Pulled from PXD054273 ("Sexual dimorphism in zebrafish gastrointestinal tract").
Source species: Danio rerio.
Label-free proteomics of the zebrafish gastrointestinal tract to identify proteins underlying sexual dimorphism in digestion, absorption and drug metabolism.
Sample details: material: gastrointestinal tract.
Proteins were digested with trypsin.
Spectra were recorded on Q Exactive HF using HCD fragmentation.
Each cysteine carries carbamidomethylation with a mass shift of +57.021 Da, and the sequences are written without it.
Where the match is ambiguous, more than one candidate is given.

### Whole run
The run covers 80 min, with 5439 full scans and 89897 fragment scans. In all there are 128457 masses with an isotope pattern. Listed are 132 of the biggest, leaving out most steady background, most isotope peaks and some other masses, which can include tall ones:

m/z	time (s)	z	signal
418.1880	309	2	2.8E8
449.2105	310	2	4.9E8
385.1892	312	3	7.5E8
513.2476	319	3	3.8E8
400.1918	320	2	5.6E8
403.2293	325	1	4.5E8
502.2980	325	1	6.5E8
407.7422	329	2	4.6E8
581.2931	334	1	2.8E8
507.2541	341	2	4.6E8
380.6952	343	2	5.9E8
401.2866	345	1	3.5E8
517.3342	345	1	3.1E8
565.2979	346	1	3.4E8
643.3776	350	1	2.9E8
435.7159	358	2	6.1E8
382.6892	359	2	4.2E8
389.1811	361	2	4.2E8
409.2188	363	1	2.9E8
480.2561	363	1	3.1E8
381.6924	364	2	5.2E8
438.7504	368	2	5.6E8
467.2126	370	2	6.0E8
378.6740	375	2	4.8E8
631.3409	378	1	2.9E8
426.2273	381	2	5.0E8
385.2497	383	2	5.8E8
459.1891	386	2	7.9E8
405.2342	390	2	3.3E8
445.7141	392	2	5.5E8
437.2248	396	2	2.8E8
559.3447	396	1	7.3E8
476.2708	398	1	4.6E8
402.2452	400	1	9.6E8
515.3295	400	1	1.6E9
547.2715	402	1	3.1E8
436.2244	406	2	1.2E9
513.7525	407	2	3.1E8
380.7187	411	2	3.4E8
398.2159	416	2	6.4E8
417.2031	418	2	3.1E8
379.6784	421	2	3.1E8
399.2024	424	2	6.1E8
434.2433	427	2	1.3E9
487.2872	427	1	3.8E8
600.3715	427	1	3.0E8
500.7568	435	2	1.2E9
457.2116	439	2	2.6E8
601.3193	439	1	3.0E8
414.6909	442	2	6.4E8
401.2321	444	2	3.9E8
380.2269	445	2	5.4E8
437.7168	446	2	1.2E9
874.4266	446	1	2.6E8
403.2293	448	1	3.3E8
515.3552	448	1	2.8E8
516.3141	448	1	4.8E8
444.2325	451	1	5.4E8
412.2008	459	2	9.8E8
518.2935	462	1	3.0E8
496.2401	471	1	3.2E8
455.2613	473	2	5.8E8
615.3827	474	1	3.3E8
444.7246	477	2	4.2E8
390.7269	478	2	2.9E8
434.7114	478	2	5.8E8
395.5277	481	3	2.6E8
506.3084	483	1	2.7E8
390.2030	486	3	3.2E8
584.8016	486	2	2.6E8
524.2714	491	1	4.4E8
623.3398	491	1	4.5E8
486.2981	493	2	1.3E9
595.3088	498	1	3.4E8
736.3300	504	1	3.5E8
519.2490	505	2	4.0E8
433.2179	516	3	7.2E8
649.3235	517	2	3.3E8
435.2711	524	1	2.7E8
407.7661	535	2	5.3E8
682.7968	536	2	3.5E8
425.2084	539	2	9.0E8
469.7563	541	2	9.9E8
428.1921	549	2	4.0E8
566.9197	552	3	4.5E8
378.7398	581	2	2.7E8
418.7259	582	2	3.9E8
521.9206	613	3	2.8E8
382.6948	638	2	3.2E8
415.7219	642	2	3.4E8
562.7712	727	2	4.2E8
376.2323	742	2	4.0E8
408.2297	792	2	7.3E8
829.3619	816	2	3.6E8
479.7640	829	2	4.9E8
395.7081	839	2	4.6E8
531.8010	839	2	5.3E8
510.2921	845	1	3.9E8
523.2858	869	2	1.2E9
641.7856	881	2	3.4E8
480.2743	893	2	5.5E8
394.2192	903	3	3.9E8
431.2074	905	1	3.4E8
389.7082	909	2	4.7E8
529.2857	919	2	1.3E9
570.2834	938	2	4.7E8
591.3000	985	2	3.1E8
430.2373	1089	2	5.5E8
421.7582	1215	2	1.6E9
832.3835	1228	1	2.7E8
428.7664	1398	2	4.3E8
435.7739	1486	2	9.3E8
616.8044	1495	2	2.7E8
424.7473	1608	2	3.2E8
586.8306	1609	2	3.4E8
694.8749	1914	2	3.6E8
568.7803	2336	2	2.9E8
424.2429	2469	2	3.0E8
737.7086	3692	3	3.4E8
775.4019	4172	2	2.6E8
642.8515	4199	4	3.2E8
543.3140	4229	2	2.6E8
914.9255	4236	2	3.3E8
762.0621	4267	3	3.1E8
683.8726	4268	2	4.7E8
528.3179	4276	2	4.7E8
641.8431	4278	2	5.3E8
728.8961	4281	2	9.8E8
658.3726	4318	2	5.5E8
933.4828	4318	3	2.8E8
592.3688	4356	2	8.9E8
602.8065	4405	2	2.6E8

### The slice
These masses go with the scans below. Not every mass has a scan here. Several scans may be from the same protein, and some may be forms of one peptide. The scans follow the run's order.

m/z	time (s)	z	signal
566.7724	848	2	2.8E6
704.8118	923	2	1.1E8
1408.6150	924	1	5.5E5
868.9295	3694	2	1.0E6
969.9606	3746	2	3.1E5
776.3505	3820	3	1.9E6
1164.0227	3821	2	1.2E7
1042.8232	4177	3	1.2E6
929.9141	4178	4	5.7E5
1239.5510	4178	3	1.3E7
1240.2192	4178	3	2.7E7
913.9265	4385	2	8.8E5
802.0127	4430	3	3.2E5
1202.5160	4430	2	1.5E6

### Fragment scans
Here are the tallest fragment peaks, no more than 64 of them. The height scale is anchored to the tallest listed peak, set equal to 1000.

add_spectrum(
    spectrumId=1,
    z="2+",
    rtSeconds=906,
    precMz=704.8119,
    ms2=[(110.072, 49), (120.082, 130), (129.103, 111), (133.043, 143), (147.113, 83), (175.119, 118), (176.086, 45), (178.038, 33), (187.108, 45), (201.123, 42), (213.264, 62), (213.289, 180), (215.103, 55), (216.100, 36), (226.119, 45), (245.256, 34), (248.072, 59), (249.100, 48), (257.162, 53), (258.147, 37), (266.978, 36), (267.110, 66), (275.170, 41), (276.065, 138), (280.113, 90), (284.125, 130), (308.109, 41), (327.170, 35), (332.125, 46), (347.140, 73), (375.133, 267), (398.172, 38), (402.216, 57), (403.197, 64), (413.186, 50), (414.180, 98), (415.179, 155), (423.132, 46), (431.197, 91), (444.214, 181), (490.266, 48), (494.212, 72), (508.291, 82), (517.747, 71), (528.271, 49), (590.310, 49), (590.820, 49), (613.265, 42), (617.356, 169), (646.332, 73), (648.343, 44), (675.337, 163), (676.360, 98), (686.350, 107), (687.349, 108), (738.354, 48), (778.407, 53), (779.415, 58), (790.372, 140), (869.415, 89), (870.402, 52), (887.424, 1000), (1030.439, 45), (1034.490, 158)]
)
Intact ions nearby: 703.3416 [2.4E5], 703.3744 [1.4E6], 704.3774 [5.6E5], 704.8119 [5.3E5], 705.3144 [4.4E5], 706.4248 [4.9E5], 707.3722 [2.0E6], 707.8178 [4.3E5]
Suggested sequence: VDCFPDGGASQQK 0.99
From: Sucrase-isomaltase, intestinal (si, A0AC58HWA7)
Identified fragments: y(1) at 147.113; y(2) at 275.170; y(4) at 490.266; y(7) at 675.337; y(8) at 790.372; y(9) at 887.424; y(9)++ at 444.214; y(10) at 1034.490; y(10)++ at 517.747; b(2) at 215.103; b(3) at 375.133; y(1)-H2O at 129.103; y(2)-H2O at 257.162; y(2)-NH3 at 258.147; y(9)-H2O at 869.415; y(9)-NH3 at 870.402; a(2) at 187.108; a(3) at 347.140; int. SQ at 216.100; int. DC-CO at 248.072; int. DC at 276.065; int. CF-CO at 280.113; int. CF at 308.109; int. DCF at 423.132; imm F at 120.082; imm C(cam) at 133.043

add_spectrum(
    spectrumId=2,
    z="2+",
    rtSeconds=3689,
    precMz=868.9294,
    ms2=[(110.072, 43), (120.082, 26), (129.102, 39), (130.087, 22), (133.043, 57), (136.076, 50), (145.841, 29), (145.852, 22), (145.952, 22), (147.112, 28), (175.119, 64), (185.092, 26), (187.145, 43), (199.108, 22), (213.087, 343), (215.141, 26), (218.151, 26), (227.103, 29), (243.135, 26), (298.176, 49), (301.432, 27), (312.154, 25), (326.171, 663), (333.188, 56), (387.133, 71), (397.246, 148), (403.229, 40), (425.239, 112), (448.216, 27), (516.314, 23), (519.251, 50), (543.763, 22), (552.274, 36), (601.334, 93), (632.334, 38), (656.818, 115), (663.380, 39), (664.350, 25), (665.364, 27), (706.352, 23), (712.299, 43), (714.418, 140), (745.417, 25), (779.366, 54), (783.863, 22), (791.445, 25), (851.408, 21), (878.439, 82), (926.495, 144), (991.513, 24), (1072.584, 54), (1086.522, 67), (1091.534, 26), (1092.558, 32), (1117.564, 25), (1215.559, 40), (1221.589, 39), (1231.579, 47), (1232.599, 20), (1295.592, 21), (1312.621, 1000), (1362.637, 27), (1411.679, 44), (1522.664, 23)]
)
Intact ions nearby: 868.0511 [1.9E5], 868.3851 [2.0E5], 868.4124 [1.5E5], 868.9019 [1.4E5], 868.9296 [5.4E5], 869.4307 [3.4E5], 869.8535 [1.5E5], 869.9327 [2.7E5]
Suggested sequence: PDIVPECPDIPLTDR 0.99
From: Sucrase-isomaltase, intestinal (si, A0AC58HWA7)
Identified fragments: y(1) at 175.119; y(5) at 601.334; y(6) at 714.418; y(8) at 926.495; y(9) at 1086.522; y(9)++ at 543.763; y(10) at 1215.559; y(11) at 1312.621; y(11)++ at 656.818; y(12) at 1411.679; y(12)++ at 706.352; b(2) at 213.087; b(3) at 326.171; b(4) at 425.239; y(11)-NH3 at 1295.592; a(2) at 185.092; a(3) at 298.176; a(4) at 397.246; int. LT-CO at 187.145; int. PE-CO at 199.108; int. LT at 215.141; int. PE at 227.103; int. PEC at 387.133; int. PECPDI at 712.299; imm C(cam) at 133.043

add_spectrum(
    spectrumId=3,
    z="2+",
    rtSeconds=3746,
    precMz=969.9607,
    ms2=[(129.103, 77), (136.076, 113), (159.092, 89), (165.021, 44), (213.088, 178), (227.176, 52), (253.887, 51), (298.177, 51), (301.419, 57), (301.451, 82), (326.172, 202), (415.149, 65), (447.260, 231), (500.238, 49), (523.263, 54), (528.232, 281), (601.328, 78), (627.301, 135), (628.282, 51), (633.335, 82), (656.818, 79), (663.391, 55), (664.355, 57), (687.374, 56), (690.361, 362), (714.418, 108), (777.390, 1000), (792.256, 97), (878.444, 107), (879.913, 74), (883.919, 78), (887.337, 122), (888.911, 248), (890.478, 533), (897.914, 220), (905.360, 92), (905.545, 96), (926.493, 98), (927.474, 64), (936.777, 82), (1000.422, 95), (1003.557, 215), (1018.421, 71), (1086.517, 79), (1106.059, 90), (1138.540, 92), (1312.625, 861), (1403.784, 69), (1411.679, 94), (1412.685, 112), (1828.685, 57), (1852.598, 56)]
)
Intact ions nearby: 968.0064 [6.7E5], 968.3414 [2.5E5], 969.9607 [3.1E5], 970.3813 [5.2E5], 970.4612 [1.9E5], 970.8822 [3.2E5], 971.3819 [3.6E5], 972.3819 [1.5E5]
Compared with scan 2, the neutral mass is about 202.06 Da heavier. The peaks in common include that scan's y(5), y(6), y(8), y(9), y(11), y(11)++ and y(12). Moved by the same mass: that scan's b(2) to 415.149 (b(4) here), b(3) to 528.232 (b(5) here), b(4) to 627.301 (b(6) here).
Suggested sequence: SDPDIVPECPDIPLTDR 0.90
From: Sucrase-isomaltase, intestinal (si, A0AC58HWA7)
Identified fragments: y(5) at 601.328; y(6) at 714.418; y(8) at 926.493; y(9) at 1086.517; y(11) at 1312.625; y(11)++ at 656.818; y(12) at 1411.679; b(4) at 415.149; b(5) at 528.232; b(6) at 627.301; a(5) at 500.238; int. PDI at 326.172; y(12) M+1 at 1412.685

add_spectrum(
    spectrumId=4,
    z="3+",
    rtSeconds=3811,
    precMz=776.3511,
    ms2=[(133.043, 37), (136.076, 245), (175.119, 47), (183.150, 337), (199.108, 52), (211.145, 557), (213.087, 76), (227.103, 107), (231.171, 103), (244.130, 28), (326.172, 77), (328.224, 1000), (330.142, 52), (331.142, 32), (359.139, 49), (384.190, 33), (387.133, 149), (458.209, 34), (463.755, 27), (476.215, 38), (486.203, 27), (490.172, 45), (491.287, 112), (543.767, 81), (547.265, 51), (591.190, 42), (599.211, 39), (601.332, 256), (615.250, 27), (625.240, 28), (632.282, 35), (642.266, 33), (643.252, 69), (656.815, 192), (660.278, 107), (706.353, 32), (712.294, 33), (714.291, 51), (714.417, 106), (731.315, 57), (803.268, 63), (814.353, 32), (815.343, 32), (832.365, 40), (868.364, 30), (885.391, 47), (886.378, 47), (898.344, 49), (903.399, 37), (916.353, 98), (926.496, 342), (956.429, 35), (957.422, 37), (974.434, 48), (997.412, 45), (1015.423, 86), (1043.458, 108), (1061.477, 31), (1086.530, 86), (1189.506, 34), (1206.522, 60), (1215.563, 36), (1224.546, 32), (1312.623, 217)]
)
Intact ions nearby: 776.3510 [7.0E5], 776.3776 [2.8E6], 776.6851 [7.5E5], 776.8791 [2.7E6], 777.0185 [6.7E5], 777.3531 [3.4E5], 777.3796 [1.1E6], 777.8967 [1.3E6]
Relative to scan 3, this peptide measures about 388.12 Da heavier. Recurring here: scan 3's y(5), y(6), y(8), y(9), y(11) and y(11)++. Moved by the same mass: scan 3's b(4) to 803.268 (b(8) here), b(5) to 916.353 (b(9) here), b(6) to 1015.423 (b(10) here).
Suggested sequence: EDSGSDPDIVPECPDIPLTDR 0.99
From: Sucrase-isomaltase, intestinal (si, A0AC58HWA7)
Identified fragments: y(1) at 175.119; y(5) at 601.332; y(6) at 714.417; y(8) at 926.496; y(8)++ at 463.755; y(9) at 1086.530; y(9)++ at 543.767; y(10) at 1215.563; y(11) at 1312.623; y(11)++ at 656.815; y(12)++ at 706.353; b(6) at 591.190; b(8) at 803.268; b(9) at 916.353; b(10) at 1015.423; y(4)-NH3++ at 244.130; b(9)-H2O at 898.344; b(10)-H2O at 997.412; int. PDI at 326.172; int. PEC at 387.133; int. VPEC at 486.203; int. PECPD at 599.211; int. PECPDI at 712.294; imm C(cam) at 133.043

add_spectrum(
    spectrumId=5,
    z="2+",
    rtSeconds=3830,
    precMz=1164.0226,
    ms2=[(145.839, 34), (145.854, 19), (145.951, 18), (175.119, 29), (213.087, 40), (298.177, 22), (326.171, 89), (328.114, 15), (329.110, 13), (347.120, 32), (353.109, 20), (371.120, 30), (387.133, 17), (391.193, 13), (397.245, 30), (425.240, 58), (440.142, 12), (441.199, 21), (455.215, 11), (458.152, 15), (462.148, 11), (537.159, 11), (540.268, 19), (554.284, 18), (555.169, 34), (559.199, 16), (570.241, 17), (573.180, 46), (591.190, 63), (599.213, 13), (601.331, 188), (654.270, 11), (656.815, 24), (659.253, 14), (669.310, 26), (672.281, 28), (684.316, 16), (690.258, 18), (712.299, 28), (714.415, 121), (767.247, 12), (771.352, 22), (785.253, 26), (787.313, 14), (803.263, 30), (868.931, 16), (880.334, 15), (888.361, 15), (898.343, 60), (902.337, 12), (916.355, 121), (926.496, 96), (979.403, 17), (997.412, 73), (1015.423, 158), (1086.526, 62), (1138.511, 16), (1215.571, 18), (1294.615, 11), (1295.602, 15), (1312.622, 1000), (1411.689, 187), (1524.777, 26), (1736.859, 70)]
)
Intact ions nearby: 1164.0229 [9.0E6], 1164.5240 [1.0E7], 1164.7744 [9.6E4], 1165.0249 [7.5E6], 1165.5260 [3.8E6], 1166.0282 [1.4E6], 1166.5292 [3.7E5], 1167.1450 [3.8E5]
Same neutral mass as scan 4, at another charge and at about the same time. The peaks in common include that scan's y(1), y(5), y(6), y(8), y(9), y(10), y(11) and y(11)++.
Suggested sequence: EDSGSDPDIVPECPDIPLTDR 0.99
From: Sucrase-isomaltase, intestinal (si, A0AC58HWA7)
Identified fragments: y(1) at 175.119; y(3) at 391.193; y(5) at 601.331; y(6) at 714.415; y(8) at 926.496; y(9) at 1086.526; y(10) at 1215.571; y(11) at 1312.622; y(11)++ at 656.815; y(12) at 1411.689; y(13) at 1524.777; y(15) at 1736.859; y(15)++ at 868.931; b(6) at 591.190; b(8) at 803.263; b(9) at 916.355; b(10) at 1015.423; y(11)-H2O at 1294.615; y(11)-NH3 at 1295.602; b(4)-H2O at 371.120; b(5)-H2O at 458.152; b(6)-H2O at 573.180; b(8)-H2O at 785.253; b(9)-H2O at 898.343; b(10)-H2O at 997.412; a(9) at 888.361; int. DP at 213.087; int. PDI at 326.171; int. DPD at 328.114; int. DSGS at 347.120; int. PEC at 387.133; int. PDIV at 425.240; int. DPDI at 441.199; int. PECPD at 599.213; int. PECPDI at 712.299

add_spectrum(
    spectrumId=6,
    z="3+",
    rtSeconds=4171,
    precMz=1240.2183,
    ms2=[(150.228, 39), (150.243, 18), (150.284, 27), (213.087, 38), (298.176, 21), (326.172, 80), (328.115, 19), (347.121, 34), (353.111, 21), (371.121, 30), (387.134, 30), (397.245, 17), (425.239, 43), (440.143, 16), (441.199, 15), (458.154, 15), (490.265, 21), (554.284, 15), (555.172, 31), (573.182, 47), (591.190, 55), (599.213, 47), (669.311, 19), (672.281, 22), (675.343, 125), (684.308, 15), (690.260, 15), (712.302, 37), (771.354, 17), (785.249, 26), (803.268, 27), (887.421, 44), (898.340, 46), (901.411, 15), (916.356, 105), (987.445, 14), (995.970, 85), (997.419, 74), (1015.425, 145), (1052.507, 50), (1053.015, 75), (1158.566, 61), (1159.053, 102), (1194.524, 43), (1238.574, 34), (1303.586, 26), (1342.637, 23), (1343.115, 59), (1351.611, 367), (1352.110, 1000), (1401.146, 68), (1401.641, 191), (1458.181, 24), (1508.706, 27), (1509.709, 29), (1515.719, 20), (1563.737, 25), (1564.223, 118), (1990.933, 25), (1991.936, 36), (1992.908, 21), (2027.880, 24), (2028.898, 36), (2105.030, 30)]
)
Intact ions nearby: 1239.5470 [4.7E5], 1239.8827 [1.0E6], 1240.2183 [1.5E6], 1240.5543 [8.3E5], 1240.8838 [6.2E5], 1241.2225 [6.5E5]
Suggested sequence: EDSGSDPDIVPECPDIPLTDRVDCFPDGGASQQK as its M+2 isotope 0.90
From: Sucrase-isomaltase, intestinal (si, A0AC58HWA7)
Identified fragments: y(4) at 490.265; y(7) at 675.343; y(9) at 887.421; y(11) at 1194.524; y(18) at 1990.933; y(18)++ at 995.970; y(19)++ at 1052.507; y(21)++ at 1158.566; y(22)++ at 1238.574; y(24)++ at 1351.611; y(25)++ at 1401.146; y(28)++ at 1563.737; b(6) at 591.190; b(8) at 803.268; b(9) at 916.356; b(10) at 1015.425; y(18)-NH3++ at 987.445; y(24)-NH3++ at 1343.115; b(4)-H2O at 371.121; b(5)-H2O at 458.154; b(6)-H2O at 573.182; b(8)-H2O at 785.249; b(9)-H2O at 898.340; b(10)-H2O at 997.419; int. PDI at 326.172; int. DPD at 328.115; int. DSGS at 347.121; int. PEC at 387.134; int. PDIV at 425.239; int. DPDI at 441.199; int. PECPD at 599.213; int. PECPDI at 712.302; y(19)++ M+1 at 1053.015; y(24)++ M+1 at 1352.110; y(25)++ M+1 at 1401.641; y(18) M+1 at 1991.936

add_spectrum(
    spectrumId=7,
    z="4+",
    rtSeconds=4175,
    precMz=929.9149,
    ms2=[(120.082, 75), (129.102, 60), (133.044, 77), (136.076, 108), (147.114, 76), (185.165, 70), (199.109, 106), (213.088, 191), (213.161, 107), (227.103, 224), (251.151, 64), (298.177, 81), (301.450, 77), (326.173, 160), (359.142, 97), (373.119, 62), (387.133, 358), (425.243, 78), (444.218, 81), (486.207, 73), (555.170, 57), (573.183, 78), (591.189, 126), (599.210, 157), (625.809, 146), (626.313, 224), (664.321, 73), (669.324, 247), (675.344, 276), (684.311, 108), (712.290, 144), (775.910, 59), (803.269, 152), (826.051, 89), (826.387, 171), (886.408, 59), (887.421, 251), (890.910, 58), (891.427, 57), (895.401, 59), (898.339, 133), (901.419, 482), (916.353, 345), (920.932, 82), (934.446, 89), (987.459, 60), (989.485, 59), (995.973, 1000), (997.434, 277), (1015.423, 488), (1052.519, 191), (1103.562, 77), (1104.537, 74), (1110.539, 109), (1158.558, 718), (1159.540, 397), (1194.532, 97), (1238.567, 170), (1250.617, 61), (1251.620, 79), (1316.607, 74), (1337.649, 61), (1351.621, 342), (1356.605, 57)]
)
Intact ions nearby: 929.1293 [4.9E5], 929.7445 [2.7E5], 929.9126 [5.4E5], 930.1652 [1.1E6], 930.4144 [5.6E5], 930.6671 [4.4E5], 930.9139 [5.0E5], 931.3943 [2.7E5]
Against scan 4, the neutral mass is about 1389.60 Da heavier. Recurring here: scan 4's b(6), b(8), b(9) and b(10). Shifted by that mass, divided by the ion's charge: that scan's y(8)++ to 1158.558 (y(21)++ here), y(9)++ to 1238.567 (y(22)++ here), y(11)++ to 1351.621 (y(24)++ here).
Suggested sequence: EDSGSDPDIVPECPDIPLTDRVDCFPDGGASQQK 0.90
From: Sucrase-isomaltase, intestinal (si, A0AC58HWA7)
Identified fragments: y(1) at 147.114; y(7) at 675.344; y(9) at 887.421; y(9)++ at 444.218; y(11) at 1194.532; y(16)++ at 890.910; y(18)++ at 995.973; y(18)+++ at 664.321; y(19)++ at 1052.519; y(21)++ at 1158.558; y(22)++ at 1238.567; y(22)+++ at 826.051; y(24)++ at 1351.621; y(24)+++ at 901.419; y(25)+++ at 934.446; b(6) at 591.189; b(8) at 803.269; b(9) at 916.353; b(10) at 1015.423; y(1)-H2O at 129.102; y(18)-NH3++ at 987.459; b(6)-H2O at 573.183; b(9)-H2O at 898.339; b(10)-H2O at 997.434; int. IV-CO at 185.165; int. PE-CO at 199.109; int. DP at 213.088; int. IV at 213.161; int. PE at 227.103; int. PDI at 326.173; int. CPD at 373.119; int. PEC at 387.133; int. PDIV at 425.243; int. VPEC at 486.207; imm F at 120.082; imm C(cam) at 133.044; y(22)+++ M+1 at 826.387

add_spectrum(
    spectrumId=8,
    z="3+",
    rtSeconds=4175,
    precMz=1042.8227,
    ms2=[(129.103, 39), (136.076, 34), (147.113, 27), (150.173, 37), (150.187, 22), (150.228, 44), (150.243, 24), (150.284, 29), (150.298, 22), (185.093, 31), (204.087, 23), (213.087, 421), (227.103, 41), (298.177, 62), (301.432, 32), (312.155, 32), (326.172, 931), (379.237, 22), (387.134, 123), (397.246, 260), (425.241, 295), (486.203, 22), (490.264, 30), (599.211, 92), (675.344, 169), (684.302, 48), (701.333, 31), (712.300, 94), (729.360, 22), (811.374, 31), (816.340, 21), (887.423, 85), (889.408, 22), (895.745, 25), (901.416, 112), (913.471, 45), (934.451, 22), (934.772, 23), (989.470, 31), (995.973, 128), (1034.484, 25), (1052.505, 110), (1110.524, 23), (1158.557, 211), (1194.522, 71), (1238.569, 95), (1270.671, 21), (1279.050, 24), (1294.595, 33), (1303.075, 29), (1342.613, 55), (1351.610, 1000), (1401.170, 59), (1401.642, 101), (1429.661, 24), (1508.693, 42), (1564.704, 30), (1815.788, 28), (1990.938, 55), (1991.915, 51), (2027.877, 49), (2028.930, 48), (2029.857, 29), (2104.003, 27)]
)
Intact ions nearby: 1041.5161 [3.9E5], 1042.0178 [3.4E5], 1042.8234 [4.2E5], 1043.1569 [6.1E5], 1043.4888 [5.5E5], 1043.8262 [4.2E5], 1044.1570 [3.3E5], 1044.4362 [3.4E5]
Against scan 7, the neutral mass is about 590.18 Da lighter. The two peak together, so the shorter may have broken off the longer in the ion source. The peaks in common include scan 7's y(7), y(9), y(11), y(18)++, y(19)++, y(21)++, y(22)++ and y(24)++. Moved by the same mass: scan 7's b(8) to 213.087 (b(2) here), b(9) to 326.172 (b(3) here), b(10) to 425.241 (b(4) here).
Suggested sequence: PDIVPECPDIPLTDRVDCFPDGGASQQK 0.99
From: Sucrase-isomaltase, intestinal (si, A0AC58HWA7)
Identified fragments: y(1) at 147.113; y(4) at 490.264; y(7) at 675.344; y(9) at 887.423; y(10) at 1034.484; y(11) at 1194.522; y(14) at 1564.704; y(18) at 1990.938; y(18)++ at 995.973; y(19) at 2104.003; y(19)++ at 1052.505; y(21)++ at 1158.557; y(22)++ at 1238.569; y(23)++ at 1303.075; y(24)++ at 1351.610; y(25)++ at 1401.170; b(2) at 213.087; b(3) at 326.172; b(4) at 425.241; b(7) at 811.374; y(1)-H2O at 129.103; y(23)-NH3++ at 1294.595; y(24)-H2O++ at 1342.613; a(2) at 185.093; a(3) at 298.177; a(4) at 397.246; int. PE at 227.103; int. PEC at 387.134; int. VPEC at 486.203; int. PECPD at 599.211; int. PECPDI at 712.300

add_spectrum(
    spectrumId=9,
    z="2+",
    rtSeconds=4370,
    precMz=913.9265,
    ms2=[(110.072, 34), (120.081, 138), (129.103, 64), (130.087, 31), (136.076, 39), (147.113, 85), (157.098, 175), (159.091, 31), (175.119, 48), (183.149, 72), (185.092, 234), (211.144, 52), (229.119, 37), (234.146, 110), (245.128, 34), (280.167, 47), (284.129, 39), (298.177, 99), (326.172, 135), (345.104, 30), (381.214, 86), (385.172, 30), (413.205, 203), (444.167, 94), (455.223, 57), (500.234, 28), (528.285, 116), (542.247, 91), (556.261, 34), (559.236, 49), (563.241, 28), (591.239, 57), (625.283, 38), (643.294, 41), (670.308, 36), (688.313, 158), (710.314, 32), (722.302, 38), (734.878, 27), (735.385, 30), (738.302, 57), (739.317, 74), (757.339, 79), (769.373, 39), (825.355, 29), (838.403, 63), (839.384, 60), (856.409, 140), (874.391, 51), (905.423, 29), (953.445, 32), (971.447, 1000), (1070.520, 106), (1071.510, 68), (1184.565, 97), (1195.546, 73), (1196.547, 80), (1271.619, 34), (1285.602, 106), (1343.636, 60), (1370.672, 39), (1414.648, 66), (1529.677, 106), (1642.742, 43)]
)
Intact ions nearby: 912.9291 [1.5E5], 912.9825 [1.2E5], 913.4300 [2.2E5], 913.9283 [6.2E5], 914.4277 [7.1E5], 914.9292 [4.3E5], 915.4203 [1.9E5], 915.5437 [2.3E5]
Suggested sequence: SPLDETNVPWCFFSK 0.99
From: Sucrase-isomaltase, intestinal (si, A0AC58HWA7)
Identified fragments: y(1) at 147.113; y(2) at 234.146; y(3) at 381.214; y(4) at 528.285; y(5) at 688.313; y(6) at 874.391; y(7) at 971.447; y(8) at 1070.520; y(9) at 1184.565; y(10) at 1285.602; y(11) at 1414.648; y(12) at 1529.677; b(2) at 185.092; b(3) at 298.177; b(4) at 413.205; b(5) at 542.247; b(6) at 643.294; b(7) at 757.339; b(8) at 856.409; y(1)-H2O at 129.103; y(1)-NH3 at 130.087; y(5)-H2O at 670.308; b(3)-H2O at 280.167; b(6)-H2O at 625.283; b(8)-H2O at 838.403; b(8)-NH3 at 839.384; a(2) at 157.098; int. PL-CO at 183.149; int. PL at 211.144; int. LD at 229.119; int. PLD at 326.172; int. PLDET at 556.261; int. PWCF at 591.239; imm F at 120.081; imm W at 159.091

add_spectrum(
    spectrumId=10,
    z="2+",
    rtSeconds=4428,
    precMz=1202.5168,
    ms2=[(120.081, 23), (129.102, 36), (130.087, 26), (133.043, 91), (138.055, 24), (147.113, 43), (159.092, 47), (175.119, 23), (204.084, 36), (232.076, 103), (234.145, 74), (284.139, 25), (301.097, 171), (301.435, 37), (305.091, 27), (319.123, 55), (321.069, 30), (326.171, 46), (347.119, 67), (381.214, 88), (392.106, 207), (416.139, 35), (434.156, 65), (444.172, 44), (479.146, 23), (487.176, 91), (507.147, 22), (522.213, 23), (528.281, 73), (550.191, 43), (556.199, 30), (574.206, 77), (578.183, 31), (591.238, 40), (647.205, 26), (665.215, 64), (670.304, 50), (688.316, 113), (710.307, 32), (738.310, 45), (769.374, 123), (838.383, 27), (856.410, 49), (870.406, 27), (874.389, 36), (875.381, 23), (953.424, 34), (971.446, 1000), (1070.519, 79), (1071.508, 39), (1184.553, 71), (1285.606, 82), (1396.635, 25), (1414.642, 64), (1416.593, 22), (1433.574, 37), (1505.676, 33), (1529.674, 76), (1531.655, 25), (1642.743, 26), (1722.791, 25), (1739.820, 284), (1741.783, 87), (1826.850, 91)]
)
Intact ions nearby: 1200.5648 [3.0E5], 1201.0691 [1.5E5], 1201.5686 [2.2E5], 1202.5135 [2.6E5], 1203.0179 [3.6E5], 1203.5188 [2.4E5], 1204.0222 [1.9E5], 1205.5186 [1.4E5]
Compared with scan 9, this peptide measures about 577.18 Da heavier. The peaks in common include that scan's y(5), y(6), y(7), y(8), y(9), y(10), y(11) and y(12). Shifted by that mass: scan 9's b(8) to 1433.574 (b(12) here).
Suggested sequence: ACCWSPLDETNVPWCFFSK 0.99
From: Sucrase-isomaltase, intestinal (si, A0AC58HWA7)
Identified fragments: y(1) at 147.113; y(2) at 234.145; y(3) at 381.214; y(4) at 528.281; y(5) at 688.316; y(6) at 874.389; y(7) at 971.446; y(8) at 1070.519; y(9) at 1184.553; y(10) at 1285.606; y(11) at 1414.642; y(12) at 1529.674; y(13) at 1642.743; y(14) at 1739.820; y(14)++ at 870.406; y(15) at 1826.850; b(2) at 232.076; b(3) at 392.106; b(4) at 578.183; b(5) at 665.215; b(12) at 1433.574; y(1)-H2O at 129.102; y(1)-NH3 at 130.087; y(5)-H2O at 670.304; y(7)-H2O at 953.424; y(11)-H2O at 1396.635; y(14)-NH3 at 1722.791; b(5)-H2O at 647.205; a(2) at 204.084; a(4) at 550.191; int. PW at 284.139; int. CW-CO at 319.123; int. CC at 321.069; int. PLD at 326.171; int. CW at 347.119; int. PWC at 444.172; int. CCW at 507.147; int. PWCF at 591.238; int. PWCFF at 738.310; imm F at 120.081; imm C(cam) at 133.043; imm W at 159.092

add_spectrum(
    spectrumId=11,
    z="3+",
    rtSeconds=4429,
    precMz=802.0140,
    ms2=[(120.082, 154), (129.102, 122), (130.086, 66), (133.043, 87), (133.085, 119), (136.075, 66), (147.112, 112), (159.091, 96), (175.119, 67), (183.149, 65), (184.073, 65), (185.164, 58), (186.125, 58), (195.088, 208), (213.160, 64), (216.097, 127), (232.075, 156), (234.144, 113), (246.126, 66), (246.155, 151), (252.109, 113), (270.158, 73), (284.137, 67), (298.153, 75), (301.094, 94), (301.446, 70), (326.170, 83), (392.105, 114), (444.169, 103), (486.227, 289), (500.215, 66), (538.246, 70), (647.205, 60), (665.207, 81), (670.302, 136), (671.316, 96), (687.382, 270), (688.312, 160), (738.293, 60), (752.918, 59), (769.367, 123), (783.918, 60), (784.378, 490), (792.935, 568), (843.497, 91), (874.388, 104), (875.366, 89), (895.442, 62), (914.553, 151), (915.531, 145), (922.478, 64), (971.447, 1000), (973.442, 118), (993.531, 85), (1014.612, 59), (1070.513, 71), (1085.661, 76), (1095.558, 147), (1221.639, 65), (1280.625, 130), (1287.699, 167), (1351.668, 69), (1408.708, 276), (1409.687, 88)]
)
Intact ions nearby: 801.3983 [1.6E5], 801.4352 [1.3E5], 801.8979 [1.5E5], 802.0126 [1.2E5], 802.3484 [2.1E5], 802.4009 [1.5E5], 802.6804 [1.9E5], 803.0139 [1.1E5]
The same neutral mass as scan 10, at another charge and at about the same time. The peaks in common include that scan's b(3), b(5), y(1), y(2), y(5), y(6), y(7) and y(8).
Suggested sequence: ACCWSPLDETNVPWCFFSK 0.99
From: Sucrase-isomaltase, intestinal (si, A0AC58HWA7)
Identified fragments: y(1) at 147.112; y(2) at 234.144; y(5) at 688.312; y(6) at 874.388; y(7) at 971.447; y(7)++ at 486.227; y(8) at 1070.513; b(2) at 232.075; b(3) at 392.105; b(5) at 665.207; b(7) at 875.366; y(1)-H2O at 129.102; y(1)-NH3 at 130.086; y(5)-H2O at 670.302; b(5)-H2O at 647.205; int. PLD at 326.170; int. PWC at 444.169; imm F at 120.082; imm C(cam) at 133.043; imm W at 159.091

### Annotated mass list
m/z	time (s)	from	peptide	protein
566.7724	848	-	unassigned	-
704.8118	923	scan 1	VDCFPDGGASQQK	Sucrase-isomaltase, intestinal (A0AC58HWA7)
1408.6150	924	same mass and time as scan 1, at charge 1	VDCFPDGGASQQK	Sucrase-isomaltase, intestinal (A0AC58HWA7)
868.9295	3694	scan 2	PDIVPECPDIPLTDR	Sucrase-isomaltase, intestinal (A0AC58HWA7)
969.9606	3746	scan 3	SDPDIVPECPDIPLTDR	Sucrase-isomaltase, intestinal (A0AC58HWA7)
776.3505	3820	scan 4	EDSGSDPDIVPECPDIPLTDR	Sucrase-isomaltase, intestinal (A0AC58HWA7)
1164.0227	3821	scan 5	EDSGSDPDIVPECPDIPLTDR	Sucrase-isomaltase, intestinal (A0AC58HWA7)
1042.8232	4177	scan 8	PDIVPECPDIPLTDRVDCFPDGGASQQK	Sucrase-isomaltase, intestinal (A0AC58HWA7)
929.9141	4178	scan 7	EDSGSDPDIVPECPDIPLTDRVDCFPDGGASQQK	Sucrase-isomaltase, intestinal (A0AC58HWA7)
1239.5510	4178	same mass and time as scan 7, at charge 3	EDSGSDPDIVPECPDIPLTDRVDCFPDGGASQQK	Sucrase-isomaltase, intestinal (A0AC58HWA7)
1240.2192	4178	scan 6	EDSGSDPDIVPECPDIPLTDRVDCFPDGGASQQK as its M+2 isotope	Sucrase-isomaltase, intestinal (A0AC58HWA7)
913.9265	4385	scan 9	SPLDETNVPWCFFSK	Sucrase-isomaltase, intestinal (A0AC58HWA7)
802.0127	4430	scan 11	ACCWSPLDETNVPWCFFSK	Sucrase-isomaltase, intestinal (A0AC58HWA7)
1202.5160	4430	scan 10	ACCWSPLDETNVPWCFFSK	Sucrase-isomaltase, intestinal (A0AC58HWA7)

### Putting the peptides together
- Scans 1, 2, 3, 4, 5, 6, 7, 8, 9, 10 and 11: 8 peptides of Sucrase-isomaltase, intestinal (si, A0AC58HWA7). These scans cover residues 41-74 and 79-97 of its 1809 residues.